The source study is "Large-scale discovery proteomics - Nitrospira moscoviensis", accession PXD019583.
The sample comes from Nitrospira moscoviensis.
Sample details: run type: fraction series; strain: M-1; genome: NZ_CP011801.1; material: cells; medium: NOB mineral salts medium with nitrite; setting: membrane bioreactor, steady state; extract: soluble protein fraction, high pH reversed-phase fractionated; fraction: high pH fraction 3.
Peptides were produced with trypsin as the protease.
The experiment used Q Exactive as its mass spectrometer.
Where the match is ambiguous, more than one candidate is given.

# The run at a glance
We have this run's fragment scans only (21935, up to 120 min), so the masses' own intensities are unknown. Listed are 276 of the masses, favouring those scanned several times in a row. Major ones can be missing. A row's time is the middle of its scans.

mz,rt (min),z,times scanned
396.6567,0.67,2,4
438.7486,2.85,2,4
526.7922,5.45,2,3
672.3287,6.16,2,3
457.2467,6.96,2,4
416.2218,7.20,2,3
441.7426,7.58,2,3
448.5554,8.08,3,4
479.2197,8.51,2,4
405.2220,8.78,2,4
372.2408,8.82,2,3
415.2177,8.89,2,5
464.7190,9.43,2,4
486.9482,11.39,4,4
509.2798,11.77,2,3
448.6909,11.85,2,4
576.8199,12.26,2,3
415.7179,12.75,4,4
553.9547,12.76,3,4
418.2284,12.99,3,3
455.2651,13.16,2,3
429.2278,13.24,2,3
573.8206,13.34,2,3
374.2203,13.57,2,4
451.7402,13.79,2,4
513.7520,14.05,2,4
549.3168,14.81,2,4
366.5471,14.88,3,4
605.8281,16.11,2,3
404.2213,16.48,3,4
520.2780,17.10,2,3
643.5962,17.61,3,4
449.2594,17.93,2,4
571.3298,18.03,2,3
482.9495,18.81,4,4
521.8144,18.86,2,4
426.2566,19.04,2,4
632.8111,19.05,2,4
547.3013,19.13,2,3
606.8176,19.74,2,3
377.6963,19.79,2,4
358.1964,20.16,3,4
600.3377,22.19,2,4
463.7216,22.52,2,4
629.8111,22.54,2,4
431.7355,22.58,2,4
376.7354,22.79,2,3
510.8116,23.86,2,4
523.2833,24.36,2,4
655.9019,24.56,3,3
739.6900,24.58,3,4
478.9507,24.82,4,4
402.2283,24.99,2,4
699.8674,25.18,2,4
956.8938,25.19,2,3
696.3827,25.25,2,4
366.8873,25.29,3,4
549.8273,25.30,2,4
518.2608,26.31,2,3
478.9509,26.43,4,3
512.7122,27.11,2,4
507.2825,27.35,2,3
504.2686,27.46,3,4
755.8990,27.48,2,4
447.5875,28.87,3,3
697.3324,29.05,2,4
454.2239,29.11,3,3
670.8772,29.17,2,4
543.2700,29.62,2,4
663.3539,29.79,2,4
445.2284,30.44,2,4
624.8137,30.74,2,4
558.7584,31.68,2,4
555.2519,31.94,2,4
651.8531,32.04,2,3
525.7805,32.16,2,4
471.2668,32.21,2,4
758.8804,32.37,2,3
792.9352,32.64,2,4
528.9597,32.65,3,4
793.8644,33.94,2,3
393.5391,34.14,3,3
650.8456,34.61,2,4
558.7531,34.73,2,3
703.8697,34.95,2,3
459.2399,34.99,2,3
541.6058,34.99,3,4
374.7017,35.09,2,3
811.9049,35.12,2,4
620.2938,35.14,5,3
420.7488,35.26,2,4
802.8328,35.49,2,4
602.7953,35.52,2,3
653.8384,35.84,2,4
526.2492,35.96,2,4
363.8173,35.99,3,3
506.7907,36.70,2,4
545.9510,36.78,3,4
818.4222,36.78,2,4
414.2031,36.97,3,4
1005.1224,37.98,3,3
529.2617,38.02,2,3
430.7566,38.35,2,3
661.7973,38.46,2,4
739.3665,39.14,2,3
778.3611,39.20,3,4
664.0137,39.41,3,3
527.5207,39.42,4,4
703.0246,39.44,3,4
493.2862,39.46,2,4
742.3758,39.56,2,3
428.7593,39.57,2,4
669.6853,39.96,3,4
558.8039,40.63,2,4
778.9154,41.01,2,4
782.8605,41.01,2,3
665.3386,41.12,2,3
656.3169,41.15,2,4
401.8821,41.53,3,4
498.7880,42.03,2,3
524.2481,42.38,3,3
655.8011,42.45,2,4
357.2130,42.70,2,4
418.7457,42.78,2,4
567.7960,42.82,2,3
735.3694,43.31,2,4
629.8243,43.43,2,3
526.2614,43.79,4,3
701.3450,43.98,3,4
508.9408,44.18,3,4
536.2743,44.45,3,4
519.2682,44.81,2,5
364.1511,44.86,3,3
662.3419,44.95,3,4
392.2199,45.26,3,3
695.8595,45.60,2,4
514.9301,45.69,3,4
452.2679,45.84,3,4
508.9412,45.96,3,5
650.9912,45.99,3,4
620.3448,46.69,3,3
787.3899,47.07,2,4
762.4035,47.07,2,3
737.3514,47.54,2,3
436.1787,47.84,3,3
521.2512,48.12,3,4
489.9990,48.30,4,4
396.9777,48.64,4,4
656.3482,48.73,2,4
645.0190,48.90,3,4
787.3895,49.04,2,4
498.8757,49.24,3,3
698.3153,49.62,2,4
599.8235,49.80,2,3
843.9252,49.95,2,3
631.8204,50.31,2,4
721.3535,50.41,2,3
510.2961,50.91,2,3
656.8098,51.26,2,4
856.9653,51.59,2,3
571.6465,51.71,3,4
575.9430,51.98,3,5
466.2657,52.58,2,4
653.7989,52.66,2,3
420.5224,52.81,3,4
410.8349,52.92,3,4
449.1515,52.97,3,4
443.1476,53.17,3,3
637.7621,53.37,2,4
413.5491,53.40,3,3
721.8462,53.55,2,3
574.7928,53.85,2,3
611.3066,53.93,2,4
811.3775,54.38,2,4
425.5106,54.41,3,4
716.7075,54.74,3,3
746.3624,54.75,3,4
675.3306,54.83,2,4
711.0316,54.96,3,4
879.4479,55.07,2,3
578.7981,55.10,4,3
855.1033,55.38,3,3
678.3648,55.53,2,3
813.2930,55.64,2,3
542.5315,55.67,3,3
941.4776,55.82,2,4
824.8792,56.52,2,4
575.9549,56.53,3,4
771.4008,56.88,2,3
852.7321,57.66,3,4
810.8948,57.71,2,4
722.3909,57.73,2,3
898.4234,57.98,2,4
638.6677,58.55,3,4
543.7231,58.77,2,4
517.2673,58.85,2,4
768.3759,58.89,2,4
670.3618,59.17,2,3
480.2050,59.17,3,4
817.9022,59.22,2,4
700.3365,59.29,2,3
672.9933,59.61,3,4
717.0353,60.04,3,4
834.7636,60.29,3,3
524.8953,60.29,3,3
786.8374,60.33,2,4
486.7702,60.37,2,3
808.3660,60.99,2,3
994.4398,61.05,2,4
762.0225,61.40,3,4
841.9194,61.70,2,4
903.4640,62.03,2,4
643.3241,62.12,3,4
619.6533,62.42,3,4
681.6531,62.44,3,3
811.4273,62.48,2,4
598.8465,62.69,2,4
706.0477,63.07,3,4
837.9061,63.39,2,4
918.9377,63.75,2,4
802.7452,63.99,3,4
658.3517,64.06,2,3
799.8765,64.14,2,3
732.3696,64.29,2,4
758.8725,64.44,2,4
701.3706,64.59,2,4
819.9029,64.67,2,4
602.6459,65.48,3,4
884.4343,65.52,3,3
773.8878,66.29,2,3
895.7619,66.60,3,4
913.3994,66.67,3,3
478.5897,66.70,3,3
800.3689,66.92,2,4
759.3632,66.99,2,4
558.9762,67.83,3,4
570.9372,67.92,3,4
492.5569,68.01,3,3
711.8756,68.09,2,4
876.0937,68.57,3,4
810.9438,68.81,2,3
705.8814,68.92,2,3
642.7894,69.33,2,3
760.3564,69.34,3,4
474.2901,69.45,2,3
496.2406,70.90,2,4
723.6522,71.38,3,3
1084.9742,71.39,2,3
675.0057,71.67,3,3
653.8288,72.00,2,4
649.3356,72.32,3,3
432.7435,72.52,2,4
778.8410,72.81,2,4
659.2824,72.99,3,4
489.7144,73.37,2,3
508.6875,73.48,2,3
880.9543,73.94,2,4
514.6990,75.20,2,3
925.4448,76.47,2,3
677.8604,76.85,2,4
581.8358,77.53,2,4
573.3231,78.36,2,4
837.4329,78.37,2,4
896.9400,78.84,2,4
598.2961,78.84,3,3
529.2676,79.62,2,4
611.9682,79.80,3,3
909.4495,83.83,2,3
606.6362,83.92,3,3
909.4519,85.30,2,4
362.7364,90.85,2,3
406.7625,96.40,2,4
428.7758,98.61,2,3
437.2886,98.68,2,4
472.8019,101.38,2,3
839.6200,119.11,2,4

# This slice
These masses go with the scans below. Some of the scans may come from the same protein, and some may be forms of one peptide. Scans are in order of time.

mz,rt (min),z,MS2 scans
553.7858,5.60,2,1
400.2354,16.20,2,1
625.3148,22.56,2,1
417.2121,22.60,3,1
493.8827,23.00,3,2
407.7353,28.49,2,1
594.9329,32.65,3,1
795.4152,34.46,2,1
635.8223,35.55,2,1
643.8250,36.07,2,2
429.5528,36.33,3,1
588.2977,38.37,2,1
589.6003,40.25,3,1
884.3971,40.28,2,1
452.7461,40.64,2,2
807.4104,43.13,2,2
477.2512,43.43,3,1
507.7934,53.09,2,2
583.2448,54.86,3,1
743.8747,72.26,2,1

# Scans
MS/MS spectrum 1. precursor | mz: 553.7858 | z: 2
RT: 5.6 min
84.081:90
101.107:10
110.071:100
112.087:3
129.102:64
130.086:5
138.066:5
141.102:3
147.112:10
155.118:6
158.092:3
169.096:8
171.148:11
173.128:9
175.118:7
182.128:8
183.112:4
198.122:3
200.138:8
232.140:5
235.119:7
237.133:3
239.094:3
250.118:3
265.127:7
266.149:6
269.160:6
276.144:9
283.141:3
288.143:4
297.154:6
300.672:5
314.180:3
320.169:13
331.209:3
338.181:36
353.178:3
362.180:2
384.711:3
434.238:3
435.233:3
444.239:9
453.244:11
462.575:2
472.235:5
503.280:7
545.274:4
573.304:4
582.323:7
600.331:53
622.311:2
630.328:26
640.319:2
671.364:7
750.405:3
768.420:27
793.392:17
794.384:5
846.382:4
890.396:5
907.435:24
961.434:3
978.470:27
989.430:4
Call: KANYGQNVGR
Certainty: confident
Assigned peaks: imm(K-NH3) at 84.08; y9 at 978.47; y6 at 630.33; y8 at 907.44; y7 at 793.39; a1 at 101.11; b2-H2O at 182.13; b2 at 200.14; y1 at 175.12; b3-NH3 at 297.15; y2 at 232.14; b2-NH3 at 183.11; y5 at 573.30; precursor-NH3^2 at 545.27; y1-NH3 at 158.09; b3 at 314.18; imm(R-NH3) at 112.09; y3 at 331.21
Probable co-eluting peptide: TVHPAPPASTK, charge 2, m/z 553.30; its peaks: y1 at 147.11; b3 at 338.18; b4 at 435.23; y5 at 503.28; y6 at 600.33; y8 at 768.42

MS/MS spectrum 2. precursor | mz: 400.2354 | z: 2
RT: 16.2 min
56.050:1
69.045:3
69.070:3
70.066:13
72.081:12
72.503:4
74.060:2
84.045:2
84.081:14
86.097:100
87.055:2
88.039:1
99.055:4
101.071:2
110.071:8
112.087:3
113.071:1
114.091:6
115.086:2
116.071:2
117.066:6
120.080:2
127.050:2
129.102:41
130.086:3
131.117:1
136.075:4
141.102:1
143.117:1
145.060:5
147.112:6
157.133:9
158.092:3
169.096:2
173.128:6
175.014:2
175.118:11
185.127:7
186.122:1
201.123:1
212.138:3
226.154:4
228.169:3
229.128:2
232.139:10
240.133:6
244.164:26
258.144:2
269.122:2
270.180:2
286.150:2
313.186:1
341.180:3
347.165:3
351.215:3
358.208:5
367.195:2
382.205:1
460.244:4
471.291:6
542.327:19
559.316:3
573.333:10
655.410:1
Call: GSIALNPK
Certainty: confident
Assigned peaks: imm(L/I) at 86.10; y1-H2O at 129.10; y2 at 244.16; y5 at 542.33; imm(K-NH3) at 84.08; imm(P) at 70.07; int IA-CO at 157.13; int IA at 185.13; y1 at 147.11; a2 at 117.07; y4 at 471.29; b3-H2O at 240.13; int SI-CO at 173.13; b2 at 145.06; y3 at 358.21; y2-H2O at 226.15; y3-NH3 at 341.18; y1-NH3 at 130.09; b2-H2O at 127.05; imm(N) at 87.06; b3 at 258.14; int SI at 201.12; y6 at 655.41

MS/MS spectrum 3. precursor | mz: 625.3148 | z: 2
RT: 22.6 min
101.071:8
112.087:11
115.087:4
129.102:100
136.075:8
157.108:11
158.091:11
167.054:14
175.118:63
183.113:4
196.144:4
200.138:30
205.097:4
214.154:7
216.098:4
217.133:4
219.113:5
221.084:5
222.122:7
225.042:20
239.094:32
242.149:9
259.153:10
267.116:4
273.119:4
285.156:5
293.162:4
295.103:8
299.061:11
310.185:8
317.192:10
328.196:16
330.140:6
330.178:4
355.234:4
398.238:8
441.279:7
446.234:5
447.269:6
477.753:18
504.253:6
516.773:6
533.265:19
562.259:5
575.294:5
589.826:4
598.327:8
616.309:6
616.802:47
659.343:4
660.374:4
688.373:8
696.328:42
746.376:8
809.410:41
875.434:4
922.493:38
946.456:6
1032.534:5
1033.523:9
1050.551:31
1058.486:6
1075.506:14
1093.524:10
Call: RFAEAISQGDR
Certainty: confident
Assigned peaks: y1 at 175.12; precursor-NH3^2 at 616.80; b10 at 1075.51; y1-NH3 at 158.09; y1-H2O at 157.11; imm(R-NH3) at 112.09; y10 at 1093.52; imm(Q) at 101.07; y7 at 746.38; b6 at 688.37; y9 at 946.46; precursor-H2O^2 at 616.31; b4 at 504.25; b10-NH3 at 1058.49; y3-NH3 at 330.14; y5 at 562.26; b5 at 575.29; y8 at 875.43; y2-NH3 at 273.12
Probable co-eluting peptide: AKQLLYSEAAR, charge 2, m/z 625.35; its peaks: b2 at 200.14; y3 at 317.19; b3 at 328.20; b4 at 441.28; y4 at 446.23; y5 at 533.27; y6 at 696.33; y7 at 809.41; y8 at 922.49; y9 at 1050.55

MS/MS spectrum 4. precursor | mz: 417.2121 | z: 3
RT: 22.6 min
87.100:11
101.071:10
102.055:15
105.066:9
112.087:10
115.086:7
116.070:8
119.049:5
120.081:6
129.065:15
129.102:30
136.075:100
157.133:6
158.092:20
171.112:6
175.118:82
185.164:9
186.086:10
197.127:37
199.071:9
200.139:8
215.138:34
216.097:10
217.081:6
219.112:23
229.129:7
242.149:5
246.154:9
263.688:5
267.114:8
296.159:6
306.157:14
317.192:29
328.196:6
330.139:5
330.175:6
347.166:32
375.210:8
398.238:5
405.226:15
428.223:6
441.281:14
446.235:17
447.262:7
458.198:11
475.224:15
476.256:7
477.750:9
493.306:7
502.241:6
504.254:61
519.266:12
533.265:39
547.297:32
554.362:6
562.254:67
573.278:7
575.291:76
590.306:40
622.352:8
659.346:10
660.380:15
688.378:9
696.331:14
The same neutral mass as scan 3, at another charge and at about the same time. Shared peaks include that scan's b4, b5, b6, y1 and y5.
Call: RFAEAISQGDR
Certainty: confident
Assigned peaks: y1 at 175.12; b5 at 575.29; y5 at 562.25; b4 at 504.25; y3 at 347.17; a5 at 547.30; y1-NH3 at 158.09; y4 at 475.22; a6 at 660.38; imm(E) at 102.06; y4-NH3 at 458.20; imm(Q) at 101.07; imm(R-NH3) at 112.09; b6 at 688.38; b3 at 375.21; a4 at 476.26; imm(F) at 120.08; y3-NH3 at 330.14
Probable co-eluting peptide: AKQLLYSEAAR, charge 3, m/z 417.23; its peaks: b2 at 200.14; y2 at 246.15; y3 at 317.19; b3 at 328.20; b4 at 441.28; y4 at 446.24; y5 at 533.27; b5 at 554.36; y6 at 696.33

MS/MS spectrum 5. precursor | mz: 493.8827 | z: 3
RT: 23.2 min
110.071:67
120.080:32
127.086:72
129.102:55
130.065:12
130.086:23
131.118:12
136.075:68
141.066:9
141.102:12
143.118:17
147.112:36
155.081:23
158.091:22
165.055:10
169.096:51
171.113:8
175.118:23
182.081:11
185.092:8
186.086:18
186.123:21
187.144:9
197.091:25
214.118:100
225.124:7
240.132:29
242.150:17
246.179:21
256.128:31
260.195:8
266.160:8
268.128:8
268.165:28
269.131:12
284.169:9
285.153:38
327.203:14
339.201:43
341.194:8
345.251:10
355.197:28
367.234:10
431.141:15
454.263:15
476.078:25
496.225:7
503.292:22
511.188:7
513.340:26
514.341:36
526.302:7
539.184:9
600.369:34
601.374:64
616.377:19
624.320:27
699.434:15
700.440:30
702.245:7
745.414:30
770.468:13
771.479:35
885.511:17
Call: GPDGDNHYPWGHK
Certainty: fairly confident
Assigned peaks: a2 at 127.09; imm(Y) at 136.08; imm(H) at 110.07; y1-H2O at 129.10; y1 at 147.11; y5 at 624.32; b2 at 155.08; y1-NH3 at 130.09; y2 at 284.17; y3 at 341.19; y2-H2O at 266.16
Probable co-eluting peptide: VNAVSPAVVK, charge 2, m/z 492.30; its peaks: b2 at 214.12; y2 at 246.18; b3 at 285.15; y5 at 513.34; y6 at 600.37; y7 at 699.43; y8 at 770.47

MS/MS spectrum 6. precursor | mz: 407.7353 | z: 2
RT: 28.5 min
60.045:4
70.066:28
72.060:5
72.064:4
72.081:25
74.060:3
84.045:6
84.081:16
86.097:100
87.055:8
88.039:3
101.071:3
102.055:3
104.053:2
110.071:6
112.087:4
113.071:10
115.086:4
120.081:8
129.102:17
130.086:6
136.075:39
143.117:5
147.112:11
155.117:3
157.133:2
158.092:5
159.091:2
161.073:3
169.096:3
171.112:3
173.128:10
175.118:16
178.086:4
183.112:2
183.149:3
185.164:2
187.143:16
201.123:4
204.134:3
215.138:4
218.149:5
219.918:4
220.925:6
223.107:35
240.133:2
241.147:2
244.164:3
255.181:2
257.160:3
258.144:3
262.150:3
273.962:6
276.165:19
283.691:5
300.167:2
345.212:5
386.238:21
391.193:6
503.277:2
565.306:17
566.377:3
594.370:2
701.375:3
Call: LSLDPAAK
Certainty: confident
Assigned peaks: imm(L/I) at 86.10; imm(P) at 70.07; y4 at 386.24; y1-H2O at 129.10; imm(K-NH3) at 84.08; y1 at 147.11; a2 at 173.13; y1-NH3 at 130.09; y2 at 218.15; b2 at 201.12; imm(S) at 60.05; y7 at 701.38; imm(D) at 88.04; int PAA at 240.13; b2-H2O at 183.11

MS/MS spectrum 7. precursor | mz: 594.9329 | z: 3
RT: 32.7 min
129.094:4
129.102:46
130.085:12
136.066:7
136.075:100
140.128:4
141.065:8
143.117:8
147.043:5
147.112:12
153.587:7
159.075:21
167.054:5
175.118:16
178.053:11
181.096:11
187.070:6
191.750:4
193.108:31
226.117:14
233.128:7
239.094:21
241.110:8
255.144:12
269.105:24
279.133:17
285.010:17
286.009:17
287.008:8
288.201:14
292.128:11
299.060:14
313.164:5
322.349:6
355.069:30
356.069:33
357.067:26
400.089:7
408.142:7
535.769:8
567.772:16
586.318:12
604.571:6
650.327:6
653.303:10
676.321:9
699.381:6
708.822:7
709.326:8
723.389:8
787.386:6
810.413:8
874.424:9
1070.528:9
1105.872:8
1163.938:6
Call: DAYQGNPYSHASVM(+15.99)AR
Certainty: fairly confident
Assigned peaks: imm(Y) at 136.08; a2 at 159.08; y1 at 175.12; y10^2 at 567.77; y12^2 at 653.30; y10-CH4SO at 1070.53; y8 at 874.42; y13-NH3^2 M+1 at 709.33; y10-CH4SO^2 at 535.77; y7-CH4SO at 723.39; y13-NH3^2 at 708.82; y6 at 650.33; b2 at 187.07; y7 at 787.39

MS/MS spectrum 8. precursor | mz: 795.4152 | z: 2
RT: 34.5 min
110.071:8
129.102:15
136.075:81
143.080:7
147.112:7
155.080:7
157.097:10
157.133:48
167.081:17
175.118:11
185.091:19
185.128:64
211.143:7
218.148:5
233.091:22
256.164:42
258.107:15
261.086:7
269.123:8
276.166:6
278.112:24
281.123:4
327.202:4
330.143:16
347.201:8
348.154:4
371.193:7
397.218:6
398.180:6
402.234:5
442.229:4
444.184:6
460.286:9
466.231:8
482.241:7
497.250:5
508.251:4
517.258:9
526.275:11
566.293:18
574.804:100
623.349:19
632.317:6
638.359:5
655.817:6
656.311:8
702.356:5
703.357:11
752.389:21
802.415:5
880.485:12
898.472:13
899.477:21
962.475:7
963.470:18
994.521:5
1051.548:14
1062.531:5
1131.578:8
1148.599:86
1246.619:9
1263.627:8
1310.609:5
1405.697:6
Call: ALAADPGNKEYLATR
Certainty: confident
Assigned peaks: y10^2 at 574.80; y10 at 1148.60; imm(Y) at 136.08; b2 at 185.13; a2 at 157.13; b3 at 256.16; y6 at 752.39; y5 at 623.35; y10-NH3^2 at 566.29; int AAD at 258.11; y9 at 1051.55; y7 at 880.49; y1 at 175.12; y13^2 at 703.36; y9^2 at 526.28; y4 at 460.29; y11 at 1263.63; y3 at 347.20; y10-NH3 at 1131.58; int PGN at 269.12; int AA at 143.08; int LAAD at 371.19; int PG at 155.08; y2 at 276.17; y11^2 at 632.32; int PGNK at 397.22; y13 at 1405.70; y8 at 994.52; b5 at 442.23; b4 at 327.20

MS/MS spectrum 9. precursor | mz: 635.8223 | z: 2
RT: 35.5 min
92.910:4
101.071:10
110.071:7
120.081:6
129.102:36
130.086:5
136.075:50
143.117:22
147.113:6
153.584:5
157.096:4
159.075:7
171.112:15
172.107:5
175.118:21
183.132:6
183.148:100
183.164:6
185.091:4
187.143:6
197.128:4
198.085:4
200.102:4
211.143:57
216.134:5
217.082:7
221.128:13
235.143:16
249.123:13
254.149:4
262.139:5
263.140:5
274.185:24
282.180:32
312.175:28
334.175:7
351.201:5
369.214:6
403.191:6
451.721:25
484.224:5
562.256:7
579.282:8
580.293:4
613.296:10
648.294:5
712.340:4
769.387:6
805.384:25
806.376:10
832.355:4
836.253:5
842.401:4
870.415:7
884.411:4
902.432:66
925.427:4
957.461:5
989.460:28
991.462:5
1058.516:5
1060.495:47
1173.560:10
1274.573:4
Call: PLASPPESGPYR
Certainty: confident
Assigned peaks: a2 at 183.15; y8 at 902.43; b2 at 211.14; imm(Y) at 136.08; y10 at 1060.50; b3 at 282.18; y9 at 989.46; y8^2 at 451.72; y7 at 805.38; y1 at 175.12; y5 at 579.28; int AS at 159.08; int ES at 217.08; y5-NH3 at 562.26; b4 at 369.21; y7^2 at 403.19; b4-H2O at 351.20; int SP-CO at 157.10; y8-H2O at 884.41; int SP at 185.09

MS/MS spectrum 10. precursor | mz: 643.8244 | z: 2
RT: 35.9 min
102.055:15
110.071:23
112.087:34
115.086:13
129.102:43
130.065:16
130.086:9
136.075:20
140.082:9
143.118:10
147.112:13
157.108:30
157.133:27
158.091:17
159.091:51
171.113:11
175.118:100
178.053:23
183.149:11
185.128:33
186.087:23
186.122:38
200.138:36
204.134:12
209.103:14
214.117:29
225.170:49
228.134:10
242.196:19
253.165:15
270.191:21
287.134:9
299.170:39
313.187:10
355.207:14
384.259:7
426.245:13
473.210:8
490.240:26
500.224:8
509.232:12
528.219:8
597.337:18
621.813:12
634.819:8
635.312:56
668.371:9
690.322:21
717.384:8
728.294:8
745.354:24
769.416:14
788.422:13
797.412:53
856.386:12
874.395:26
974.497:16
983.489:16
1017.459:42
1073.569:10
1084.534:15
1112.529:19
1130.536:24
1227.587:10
Call: RLPTEAEWER
Certainty: confident
Assigned peaks: y1 at 175.12; precursor-NH3^2 at 635.31; b7 at 797.41; imm(W) at 159.09; y8 at 1017.46; b5^2 at 299.17; imm(R-NH3) at 112.09; y1-H2O at 157.11; y3 at 490.24; y9 at 1130.54; b2 at 270.19; y5 at 690.32; b9 at 1112.53; a2 at 242.20; b5 at 597.34; y1-NH3 at 158.09; b8 at 983.49; imm(E) at 102.06; b2-NH3 at 253.17; a9 at 1084.53; a7 at 769.42; y8^2 at 509.23; y2-NH3 at 287.13; b6 at 668.37; y8-H2O^2 at 500.22; precursor-H2O^2 at 634.82; y3-NH3 at 473.21

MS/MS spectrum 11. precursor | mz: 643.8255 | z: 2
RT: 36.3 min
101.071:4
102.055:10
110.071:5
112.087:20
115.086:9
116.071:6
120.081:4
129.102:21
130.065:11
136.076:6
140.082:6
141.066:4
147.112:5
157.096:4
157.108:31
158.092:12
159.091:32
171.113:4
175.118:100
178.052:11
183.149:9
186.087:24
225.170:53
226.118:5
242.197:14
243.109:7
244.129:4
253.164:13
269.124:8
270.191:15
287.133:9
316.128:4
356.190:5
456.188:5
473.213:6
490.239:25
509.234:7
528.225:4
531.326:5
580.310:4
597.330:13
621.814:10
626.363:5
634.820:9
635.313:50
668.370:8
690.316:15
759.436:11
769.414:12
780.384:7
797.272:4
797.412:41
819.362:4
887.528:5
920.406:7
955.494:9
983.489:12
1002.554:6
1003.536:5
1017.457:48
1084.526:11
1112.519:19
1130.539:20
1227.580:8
Same precursor as scan 10 and at about the same time. Shared peaks include that scan's b7, b8, y1, y3, y5, y8, y8^2 and y9.
Call: RLPTEAEWER
Certainty: confident
Assigned peaks: y1 at 175.12; precursor-NH3^2 at 635.31; y8 at 1017.46; b7 at 797.41; imm(W) at 159.09; y1-H2O at 157.11; y3 at 490.24; y9 at 1130.54; imm(R-NH3) at 112.09; y5 at 690.32; b2 at 270.19; a2 at 242.20; b2-NH3 at 253.16; b5 at 597.33; y1-NH3 at 158.09; a7 at 769.41; b8 at 983.49; imm(E) at 102.06; y2-NH3 at 287.13; precursor-H2O^2 at 634.82; a8 at 955.49; b6 at 668.37; y8^2 at 509.23; b7-NH3 at 780.38; y7 at 920.41; y3-NH3 at 473.21; int EW at 316.13; int PTEAE at 528.23; b5-NH3 at 580.31; y6 at 819.36

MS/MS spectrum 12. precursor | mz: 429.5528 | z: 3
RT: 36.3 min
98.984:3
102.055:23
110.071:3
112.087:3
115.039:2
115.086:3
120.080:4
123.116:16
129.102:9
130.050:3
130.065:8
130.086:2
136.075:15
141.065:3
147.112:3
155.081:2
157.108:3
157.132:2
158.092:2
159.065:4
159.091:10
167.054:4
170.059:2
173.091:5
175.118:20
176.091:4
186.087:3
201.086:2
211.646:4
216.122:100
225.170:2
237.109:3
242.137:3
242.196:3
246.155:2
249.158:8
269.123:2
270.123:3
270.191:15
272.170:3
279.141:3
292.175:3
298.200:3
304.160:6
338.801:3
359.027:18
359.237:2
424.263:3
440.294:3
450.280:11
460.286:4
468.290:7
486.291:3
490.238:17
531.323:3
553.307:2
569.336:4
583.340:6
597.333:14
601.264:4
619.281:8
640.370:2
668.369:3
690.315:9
Same neutral mass as scan 11, in a different charge state and at about the same time. Recurring here: scan 11's b2, b5, b6, y1, y3 and y5.
Call: RLPTEAEWER
Certainty: confident
Assigned peaks: imm(E) at 102.06; y1 at 175.12; y3 at 490.24; b2 at 270.19; b5 at 597.33; b4-H2O at 450.28; imm(W) at 159.09; y5 at 690.32; y4 at 619.28; b4 at 468.29; y2 at 304.16; a5 at 569.34; y4-H2O at 601.26; imm(R-NH3) at 112.09; y3-NH3^2 at 237.11; b6 at 668.37; a2 at 242.20; y1-H2O at 157.11; a4 at 440.29; y1-NH3 at 158.09; a6 at 640.37

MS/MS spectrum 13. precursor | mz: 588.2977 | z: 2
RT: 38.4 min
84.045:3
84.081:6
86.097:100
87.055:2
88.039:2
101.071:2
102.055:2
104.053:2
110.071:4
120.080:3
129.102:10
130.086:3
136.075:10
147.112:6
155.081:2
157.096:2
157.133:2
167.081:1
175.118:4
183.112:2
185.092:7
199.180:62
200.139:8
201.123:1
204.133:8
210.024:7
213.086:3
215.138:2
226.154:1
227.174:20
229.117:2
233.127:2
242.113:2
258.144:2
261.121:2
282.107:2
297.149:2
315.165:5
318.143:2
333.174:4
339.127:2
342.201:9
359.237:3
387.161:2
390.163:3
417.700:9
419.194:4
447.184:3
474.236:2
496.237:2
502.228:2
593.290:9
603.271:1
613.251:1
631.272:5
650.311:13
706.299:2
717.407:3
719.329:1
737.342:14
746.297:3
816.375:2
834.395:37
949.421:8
Call: LLDPSGPYEGK
Certainty: confident
Assigned peaks: imm(L/I) at 86.10; a2 at 199.18; y8 at 834.40; b2 at 227.17; y7 at 737.34; y6 at 650.31; y1-H2O at 129.10; imm(Y) at 136.08; b3 at 342.20; y5 at 593.29; y8^2 at 417.70; y9 at 949.42; y2 at 204.13; int PS at 185.09; y1 at 147.11; imm(K-NH3) at 84.08; int PSGPYE at 631.27; y3-H2O at 315.17; y3 at 333.17; int GPYE at 447.18; int PYE at 390.16; imm(E-H2O) at 84.05; int DP at 213.09; y1-NH3 at 130.09; int GP at 155.08; int PY at 261.12; imm(D) at 88.04; imm(E) at 102.06; int PSGPY at 502.23; int GPY at 318.14; int PY-CO at 233.13; int PS-CO at 157.10; int PSG at 242.11; int LD at 229.12; y4 at 496.24; y5^2 at 297.15; int PS-H2O at 167.08; y7-H2O at 719.33; int LD-CO at 201.12

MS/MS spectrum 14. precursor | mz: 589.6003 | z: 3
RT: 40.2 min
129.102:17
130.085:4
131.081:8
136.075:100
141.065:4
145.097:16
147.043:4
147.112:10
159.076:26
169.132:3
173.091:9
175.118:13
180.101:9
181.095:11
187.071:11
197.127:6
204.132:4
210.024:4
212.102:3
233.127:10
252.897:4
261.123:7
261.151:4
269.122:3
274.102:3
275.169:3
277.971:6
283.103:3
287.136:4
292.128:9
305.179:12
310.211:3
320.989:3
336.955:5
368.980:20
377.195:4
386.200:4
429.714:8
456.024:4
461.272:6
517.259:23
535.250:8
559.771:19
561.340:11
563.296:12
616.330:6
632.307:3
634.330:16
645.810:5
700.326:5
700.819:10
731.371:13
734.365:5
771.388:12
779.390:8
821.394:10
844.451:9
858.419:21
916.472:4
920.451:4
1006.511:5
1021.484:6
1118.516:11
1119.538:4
Against scan 7, the neutral mass is about 16.00 Da lighter. Recurring here: scan 7's b2 and y1. Moved by the same mass, divided by the ion's charge: scan 7's y6 to 634.33, y7 to 771.39, y8 to 858.42, y10^2 to 559.77.
Call: DAYQGNPYSHASVMAR
Certainty: confident
Assigned peaks: imm(Y) at 136.08; a2 at 159.08; y8 at 858.42; y10^2 at 559.77; y6 at 634.33; y1 at 175.12; y5 at 563.30; y7 at 771.39; b2 at 187.07; int PY-CO at 233.13; y13-NH3^2 at 700.82; int YQ at 292.13; y8^2 at 429.71; int PY at 261.12; y9 at 1021.48; y13-H2O^2 at 700.33; y7^2 at 386.20; y3 at 377.20; int GNP at 269.12; int NP at 212.10
Probable co-eluting peptide: TAGGIYVPDSAK, charge 2, m/z 589.80; its peaks: y1 at 147.11; b2 at 173.09; b4 at 287.14; y3 at 305.18; y5 at 517.26; y6 at 616.33; y7 at 779.39; y10 at 1006.51

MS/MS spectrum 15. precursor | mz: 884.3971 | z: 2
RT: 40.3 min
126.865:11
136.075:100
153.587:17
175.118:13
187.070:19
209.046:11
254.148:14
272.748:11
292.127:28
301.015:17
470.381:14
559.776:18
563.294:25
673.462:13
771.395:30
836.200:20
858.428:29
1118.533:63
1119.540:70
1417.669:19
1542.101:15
Call: DAYQGNPYSHASVMAR at M+1
Certainty: fairly confident
Assigned peaks: imm(Y) at 136.08; y10 M+1 at 1119.54; y10 at 1118.53; y7 at 771.40; y8 at 858.43; int YQ at 292.13; y5 at 563.29; y13 at 1417.67; b2 at 187.07; y10^2 at 559.78; y1 at 175.12

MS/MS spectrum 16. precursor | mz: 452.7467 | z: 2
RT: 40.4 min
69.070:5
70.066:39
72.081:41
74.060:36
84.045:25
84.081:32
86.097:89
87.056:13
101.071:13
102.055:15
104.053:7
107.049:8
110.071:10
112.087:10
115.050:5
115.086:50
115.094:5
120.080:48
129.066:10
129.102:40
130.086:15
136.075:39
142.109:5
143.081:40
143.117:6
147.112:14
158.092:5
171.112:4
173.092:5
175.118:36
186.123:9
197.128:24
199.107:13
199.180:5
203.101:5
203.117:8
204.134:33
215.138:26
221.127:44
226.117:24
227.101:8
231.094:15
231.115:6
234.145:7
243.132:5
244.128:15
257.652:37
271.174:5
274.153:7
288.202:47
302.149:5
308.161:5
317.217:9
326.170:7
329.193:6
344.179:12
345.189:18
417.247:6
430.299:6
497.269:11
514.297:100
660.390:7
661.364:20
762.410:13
Call: AATFPELR
Certainty: confident
Assigned peaks: y4 at 514.30; imm(L/I) at 86.10; a2 at 115.09; imm(F) at 120.08; y2 at 288.20; b2 at 143.08; imm(P) at 70.07; y4^2 at 257.65; y1 at 175.12; imm(T) at 74.06; imm(E-H2O) at 84.05; b3-H2O at 226.12; y5 at 661.36; imm(E) at 102.06; b3 at 244.13; y6 at 762.41; int PE-CO at 199.11; y4-NH3 at 497.27; imm(R-NH3) at 112.09; int PE at 227.10; y3 at 417.25; y1-NH3 at 158.09; y2-NH3 at 271.17; int AT at 173.09
Probable co-eluting peptide: EITELIGK, charge 2, m/z 451.76; its peaks: y1 at 147.11; y2 at 204.13; b2 at 243.13; y3 at 317.22; b3 at 344.18; y4 at 430.30; y6 at 660.39

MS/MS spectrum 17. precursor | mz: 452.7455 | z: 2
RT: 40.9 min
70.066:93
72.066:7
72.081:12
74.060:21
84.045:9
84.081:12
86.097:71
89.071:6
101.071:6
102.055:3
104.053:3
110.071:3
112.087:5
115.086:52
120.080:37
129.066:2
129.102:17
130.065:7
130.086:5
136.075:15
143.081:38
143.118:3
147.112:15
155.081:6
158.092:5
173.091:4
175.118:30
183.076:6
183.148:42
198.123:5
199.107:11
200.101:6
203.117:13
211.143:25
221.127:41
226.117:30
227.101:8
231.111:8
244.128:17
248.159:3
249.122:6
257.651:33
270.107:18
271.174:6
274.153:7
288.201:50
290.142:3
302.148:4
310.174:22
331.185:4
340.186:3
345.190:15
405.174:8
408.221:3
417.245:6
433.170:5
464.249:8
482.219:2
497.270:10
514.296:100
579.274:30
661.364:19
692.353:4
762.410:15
Same precursor as scan 16 and at about the same time. The peaks in common include scan 16's b3, y1, y2, y3, y4, y4^2, y5 and y6.
Call: AATFPELR
Certainty: confident
Assigned peaks: y4 at 514.30; imm(P) at 70.07; imm(L/I) at 86.10; a2 at 115.09; y2 at 288.20; int TF-CO at 221.13; b2 at 143.08; imm(F) at 120.08; y4^2 at 257.65; b3-H2O at 226.12; y1 at 175.12; imm(T) at 74.06; y5 at 661.36; b3 at 244.13; y6 at 762.41; int PE-CO at 199.11; y4-NH3 at 497.27; imm(E-H2O) at 84.05; int TF-H2O at 231.11; int PE at 227.10; int AT-H2O at 155.08; y3 at 417.25; int TF at 249.12; y2-NH3 at 271.17; y1-NH3 at 158.09; imm(R-NH3) at 112.09; int AT at 173.09; y5^2 at 331.19; imm(E) at 102.06; int PEL at 340.19; y7-H2O^2 at 408.22

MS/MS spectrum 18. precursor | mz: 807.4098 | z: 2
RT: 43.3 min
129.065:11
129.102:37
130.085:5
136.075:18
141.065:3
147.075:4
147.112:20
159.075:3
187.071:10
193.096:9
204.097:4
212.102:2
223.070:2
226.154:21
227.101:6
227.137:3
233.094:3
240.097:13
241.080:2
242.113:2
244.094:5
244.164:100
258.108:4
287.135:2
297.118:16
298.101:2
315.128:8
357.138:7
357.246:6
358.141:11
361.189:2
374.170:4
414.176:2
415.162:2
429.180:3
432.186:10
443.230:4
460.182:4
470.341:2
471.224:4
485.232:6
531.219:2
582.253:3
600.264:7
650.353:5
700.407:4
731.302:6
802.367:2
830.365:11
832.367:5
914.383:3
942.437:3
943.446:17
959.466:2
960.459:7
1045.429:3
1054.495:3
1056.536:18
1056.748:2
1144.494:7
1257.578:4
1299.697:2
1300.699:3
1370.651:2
Call: ADQPGSDKDMVLIPK
Certainty: confident
Assigned peaks: y2 at 244.16; y1-H2O at 129.10; y2-H2O at 226.15; y1 at 147.11; b3-H2O at 297.12; b2 at 187.07; b3 at 315.13; int PGSDKD at 600.26; int PGSD at 357.14; b11 at 1144.49; int PGSDK at 485.23; y3 at 357.25; int DQ at 244.09; y1-NH3 at 130.09; y12^2 at 650.35; b12 at 1257.58; b10 at 1045.43; a2 at 159.08; b9 at 914.38; y2-NH3 at 227.14; y12 M+1 at 1300.70; y4 at 470.34; y12 at 1299.70; b13 at 1370.65; int PGS at 242.11; a3 at 287.14; b3-NH3 at 298.10

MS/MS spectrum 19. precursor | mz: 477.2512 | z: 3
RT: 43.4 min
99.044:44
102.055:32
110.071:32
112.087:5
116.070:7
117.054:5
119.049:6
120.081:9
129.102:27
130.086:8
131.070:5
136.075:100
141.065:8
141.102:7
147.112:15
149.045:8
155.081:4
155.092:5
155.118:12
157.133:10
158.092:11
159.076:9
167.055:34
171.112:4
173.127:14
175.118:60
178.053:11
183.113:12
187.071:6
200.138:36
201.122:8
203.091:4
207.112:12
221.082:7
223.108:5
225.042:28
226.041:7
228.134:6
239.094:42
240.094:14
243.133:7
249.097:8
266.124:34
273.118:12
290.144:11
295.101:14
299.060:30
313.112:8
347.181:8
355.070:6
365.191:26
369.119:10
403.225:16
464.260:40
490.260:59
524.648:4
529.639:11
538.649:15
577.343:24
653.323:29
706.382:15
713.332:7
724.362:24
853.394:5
Call: HQVVLEAYSIDR
Certainty: confident
Assigned peaks: imm(Y) at 136.08; y1 at 175.12; y4 at 490.26; b4 at 464.26; int QV-CO at 200.14; b2 at 266.12; imm(E) at 102.06; imm(H) at 110.07; y5 at 653.32; b3 at 365.19; b5 at 577.34; y6 at 724.36; y3 at 403.23; b6 at 706.38; int SI-CO at 173.13; int SI-H2O at 183.11; y2-NH3 at 273.12; y2 at 290.14; y1-NH3 at 158.09; b3-H2O at 347.18; b2-NH3 at 249.10; int SI at 201.12; int LE at 243.13; int QV at 228.13; imm(R-NH3) at 112.09; y7 at 853.39

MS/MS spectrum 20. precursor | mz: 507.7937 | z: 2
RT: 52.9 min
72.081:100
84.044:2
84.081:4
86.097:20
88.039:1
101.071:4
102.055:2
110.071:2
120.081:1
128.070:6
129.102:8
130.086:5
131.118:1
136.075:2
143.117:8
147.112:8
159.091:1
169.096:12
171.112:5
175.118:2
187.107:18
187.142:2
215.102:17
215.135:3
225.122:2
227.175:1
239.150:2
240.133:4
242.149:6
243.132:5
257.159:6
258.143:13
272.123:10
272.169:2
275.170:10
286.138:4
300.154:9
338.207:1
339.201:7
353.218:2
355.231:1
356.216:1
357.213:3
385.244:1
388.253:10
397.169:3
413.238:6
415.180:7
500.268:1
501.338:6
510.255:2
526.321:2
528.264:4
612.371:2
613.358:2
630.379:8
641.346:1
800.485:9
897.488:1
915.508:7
Call: VDGLEILQK
Certainty: confident
Assigned peaks: imm(V) at 72.08; imm(L/I) at 86.10; a2 at 187.11; b2 at 215.10; y2-NH3 at 258.14; y3 at 388.25; y2 at 275.17; b3 at 272.12; y7 at 800.49; int GLE at 300.15; y1-H2O at 129.10; int GL-CO at 143.12; y1 at 147.11; y5 at 630.38; int DGLE at 415.18; y8 at 915.51; y4 at 501.34; int LQ at 242.15; y2-H2O at 257.16; int GLEI at 413.24; int LE at 243.13; y1-NH3 at 130.09; int GL at 171.11; imm(K-NH3) at 84.08; int DGL at 286.14; imm(Q) at 101.07; imm(E-H2O) at 84.04; y5-H2O at 612.37; y5-NH3 at 613.36; imm(E) at 102.06; int LE-H2O at 225.12; int LEI-H2O at 338.21; imm(D) at 88.04; int IL at 227.18; int ILQ at 355.23; int LEI at 356.22

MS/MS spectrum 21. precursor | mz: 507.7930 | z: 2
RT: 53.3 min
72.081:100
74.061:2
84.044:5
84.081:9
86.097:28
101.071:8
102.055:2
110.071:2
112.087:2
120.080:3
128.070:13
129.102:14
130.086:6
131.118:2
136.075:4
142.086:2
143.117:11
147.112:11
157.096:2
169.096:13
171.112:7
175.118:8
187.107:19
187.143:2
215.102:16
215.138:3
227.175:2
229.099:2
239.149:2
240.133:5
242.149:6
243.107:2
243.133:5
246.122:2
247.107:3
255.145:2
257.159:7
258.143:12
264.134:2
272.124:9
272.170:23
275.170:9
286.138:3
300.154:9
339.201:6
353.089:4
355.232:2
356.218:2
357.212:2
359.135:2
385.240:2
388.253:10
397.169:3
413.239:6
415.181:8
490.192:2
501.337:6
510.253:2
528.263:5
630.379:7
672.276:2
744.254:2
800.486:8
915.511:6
The same precursor as scan 20 and at about the same time. Recurring here: scan 20's b3, y1, y2, y3, y4, y5, y7 and y8.
Call: VDGLEILQK
Certainty: confident
Assigned peaks: imm(V) at 72.08; imm(L/I) at 86.10; a2 at 187.11; b2 at 215.10; y1-H2O at 129.10; y2-NH3 at 258.14; int GL-CO at 143.12; y1 at 147.11; y3 at 388.25; int GLE at 300.15; b3 at 272.12; imm(K-NH3) at 84.08; y2 at 275.17; imm(Q) at 101.07; y7 at 800.49; int DGLE at 415.18; int GL at 171.11; y5 at 630.38; y2-H2O at 257.16; y1-NH3 at 130.09; int LQ at 242.15; y8 at 915.51; y4 at 501.34; int GLEI at 413.24; int LE at 243.13; imm(E-H2O) at 84.04; int DGL at 286.14; int LE-CO at 215.14; imm(E) at 102.06; int LEI at 356.22; int ILQ at 355.23; int IL at 227.18

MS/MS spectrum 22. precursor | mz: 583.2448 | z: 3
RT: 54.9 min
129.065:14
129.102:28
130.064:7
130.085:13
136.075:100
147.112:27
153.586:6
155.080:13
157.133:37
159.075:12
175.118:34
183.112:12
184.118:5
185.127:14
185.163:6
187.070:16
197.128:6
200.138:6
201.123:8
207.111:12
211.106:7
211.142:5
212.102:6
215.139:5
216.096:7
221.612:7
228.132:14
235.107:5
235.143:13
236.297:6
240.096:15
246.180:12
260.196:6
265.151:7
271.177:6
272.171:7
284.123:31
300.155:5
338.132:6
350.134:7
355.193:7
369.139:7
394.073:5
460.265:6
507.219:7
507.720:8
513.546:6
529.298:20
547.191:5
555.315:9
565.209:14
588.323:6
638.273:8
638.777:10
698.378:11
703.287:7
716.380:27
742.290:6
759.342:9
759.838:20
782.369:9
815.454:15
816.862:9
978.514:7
Call: unidentified

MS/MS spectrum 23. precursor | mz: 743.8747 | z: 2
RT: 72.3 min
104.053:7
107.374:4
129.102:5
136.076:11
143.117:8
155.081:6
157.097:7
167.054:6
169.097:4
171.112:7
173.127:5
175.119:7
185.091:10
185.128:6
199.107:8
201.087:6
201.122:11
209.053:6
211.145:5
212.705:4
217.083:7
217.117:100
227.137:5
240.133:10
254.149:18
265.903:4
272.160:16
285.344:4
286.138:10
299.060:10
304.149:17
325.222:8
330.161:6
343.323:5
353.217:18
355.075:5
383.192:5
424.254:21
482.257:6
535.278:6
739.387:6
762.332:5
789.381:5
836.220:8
Call: AVTVEPAALAMESPT
Certainty: fairly confident
Assigned peaks: y2 at 217.12; int PAALA at 424.25; b3-H2O at 254.15; b4-H2O at 353.22; y3 at 304.15; b3 at 272.16; int VT at 201.12; int SP at 185.09; int PAA at 240.13; y3-H2O at 286.14; a2 at 143.12; y2-H2O at 199.11; int SP-CO at 157.10; b2 at 171.11; imm(M) at 104.05; b8 at 739.39; int AL at 185.13; b5-H2O at 482.26; int VT-CO at 173.13; int PA at 169.10

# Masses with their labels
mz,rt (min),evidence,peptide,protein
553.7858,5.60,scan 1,KANYGQNVGR,Sulfatase-modifying factor enzyme-like domain-containing protein (A0A0K2G7I8)
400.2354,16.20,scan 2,GSIALNPK,Sulfatase-modifying factor enzyme-like domain-containing protein (A0A0K2G7I8)
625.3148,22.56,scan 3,RFAEAISQGDR,Uncharacterized protein (A0A0K2GJ39)
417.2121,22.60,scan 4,RFAEAISQGDR,Uncharacterized protein (A0A0K2GJ39)
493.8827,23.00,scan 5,GPDGDNHYPWGHK,Sulfatase-modifying factor enzyme-like domain-containing protein (A0A0K2G7I8)
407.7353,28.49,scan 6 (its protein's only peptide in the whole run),LSLDPAAK,Uncharacterized protein (A0A0K2G7F9) (rests on one peptide)
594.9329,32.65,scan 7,DAYQGNPYSHASVM(+15.99)AR,speB
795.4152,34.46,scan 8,ALAADPGNKEYLATR,Sulfatase-modifying factor enzyme-like domain-containing protein (A0A0K2G7I8)
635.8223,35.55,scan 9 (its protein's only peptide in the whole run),PLASPPESGPYR,Uncharacterized protein (A0A0K2G7N8) (rests on one peptide)
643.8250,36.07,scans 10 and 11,RLPTEAEWER,Sulfatase-modifying factor enzyme-like domain-containing protein (A0A0K2G7I8)
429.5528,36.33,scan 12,RLPTEAEWER,Sulfatase-modifying factor enzyme-like domain-containing protein (A0A0K2G7I8)
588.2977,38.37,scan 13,LLDPSGPYEGK,speB
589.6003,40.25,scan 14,DAYQGNPYSHASVMAR,speB
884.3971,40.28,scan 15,DAYQGNPYSHASVMAR at M+1,speB
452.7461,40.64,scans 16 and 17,AATFPELR,Uncharacterized protein (A0A0K2GJ39)
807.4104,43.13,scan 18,ADQPGSDKDMVLIPK,Sulfatase-modifying factor enzyme-like domain-containing protein (A0A0K2G7I8)
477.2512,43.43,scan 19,HQVVLEAYSIDR,Sulfatase-modifying factor enzyme-like domain-containing protein (A0A0K2G7I8)
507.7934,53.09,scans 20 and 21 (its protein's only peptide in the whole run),VDGLEILQK,Response regulator receiver protein (A0A0K2GDQ9) (rests on one peptide)
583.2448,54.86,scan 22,unassigned,-
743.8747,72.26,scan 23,AVTVEPAALAMESPT,ABC-type transport system periplasmic binding protein (A0A0K2GAE3)

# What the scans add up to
- Scans 1, 2, 5, 8, 10, 11, 12, 18 and 19: 7 peptides of Sulfatase-modifying factor enzyme-like domain-containing protein (NITMOv2_0132, A0A0K2G7I8). These scans cover residues 26-40, 56-67, 120-129, 133-145, 150-159, 197-204 and 297-311 of its 321 residues.
- Scans 3, 4, 16 and 17: 2 peptides of Uncharacterized protein (NITMOv2_4591, A0A0K2GJ39). These scans cover residues 51-61 and 296-303 of its 566 residues.
- Scans 7, 13, 14 and 15: 2 peptides of Agmatinase 1 (speB, A0A0K2GIH9). These scans cover residues 149-164 and 202-212 of its 310 residues.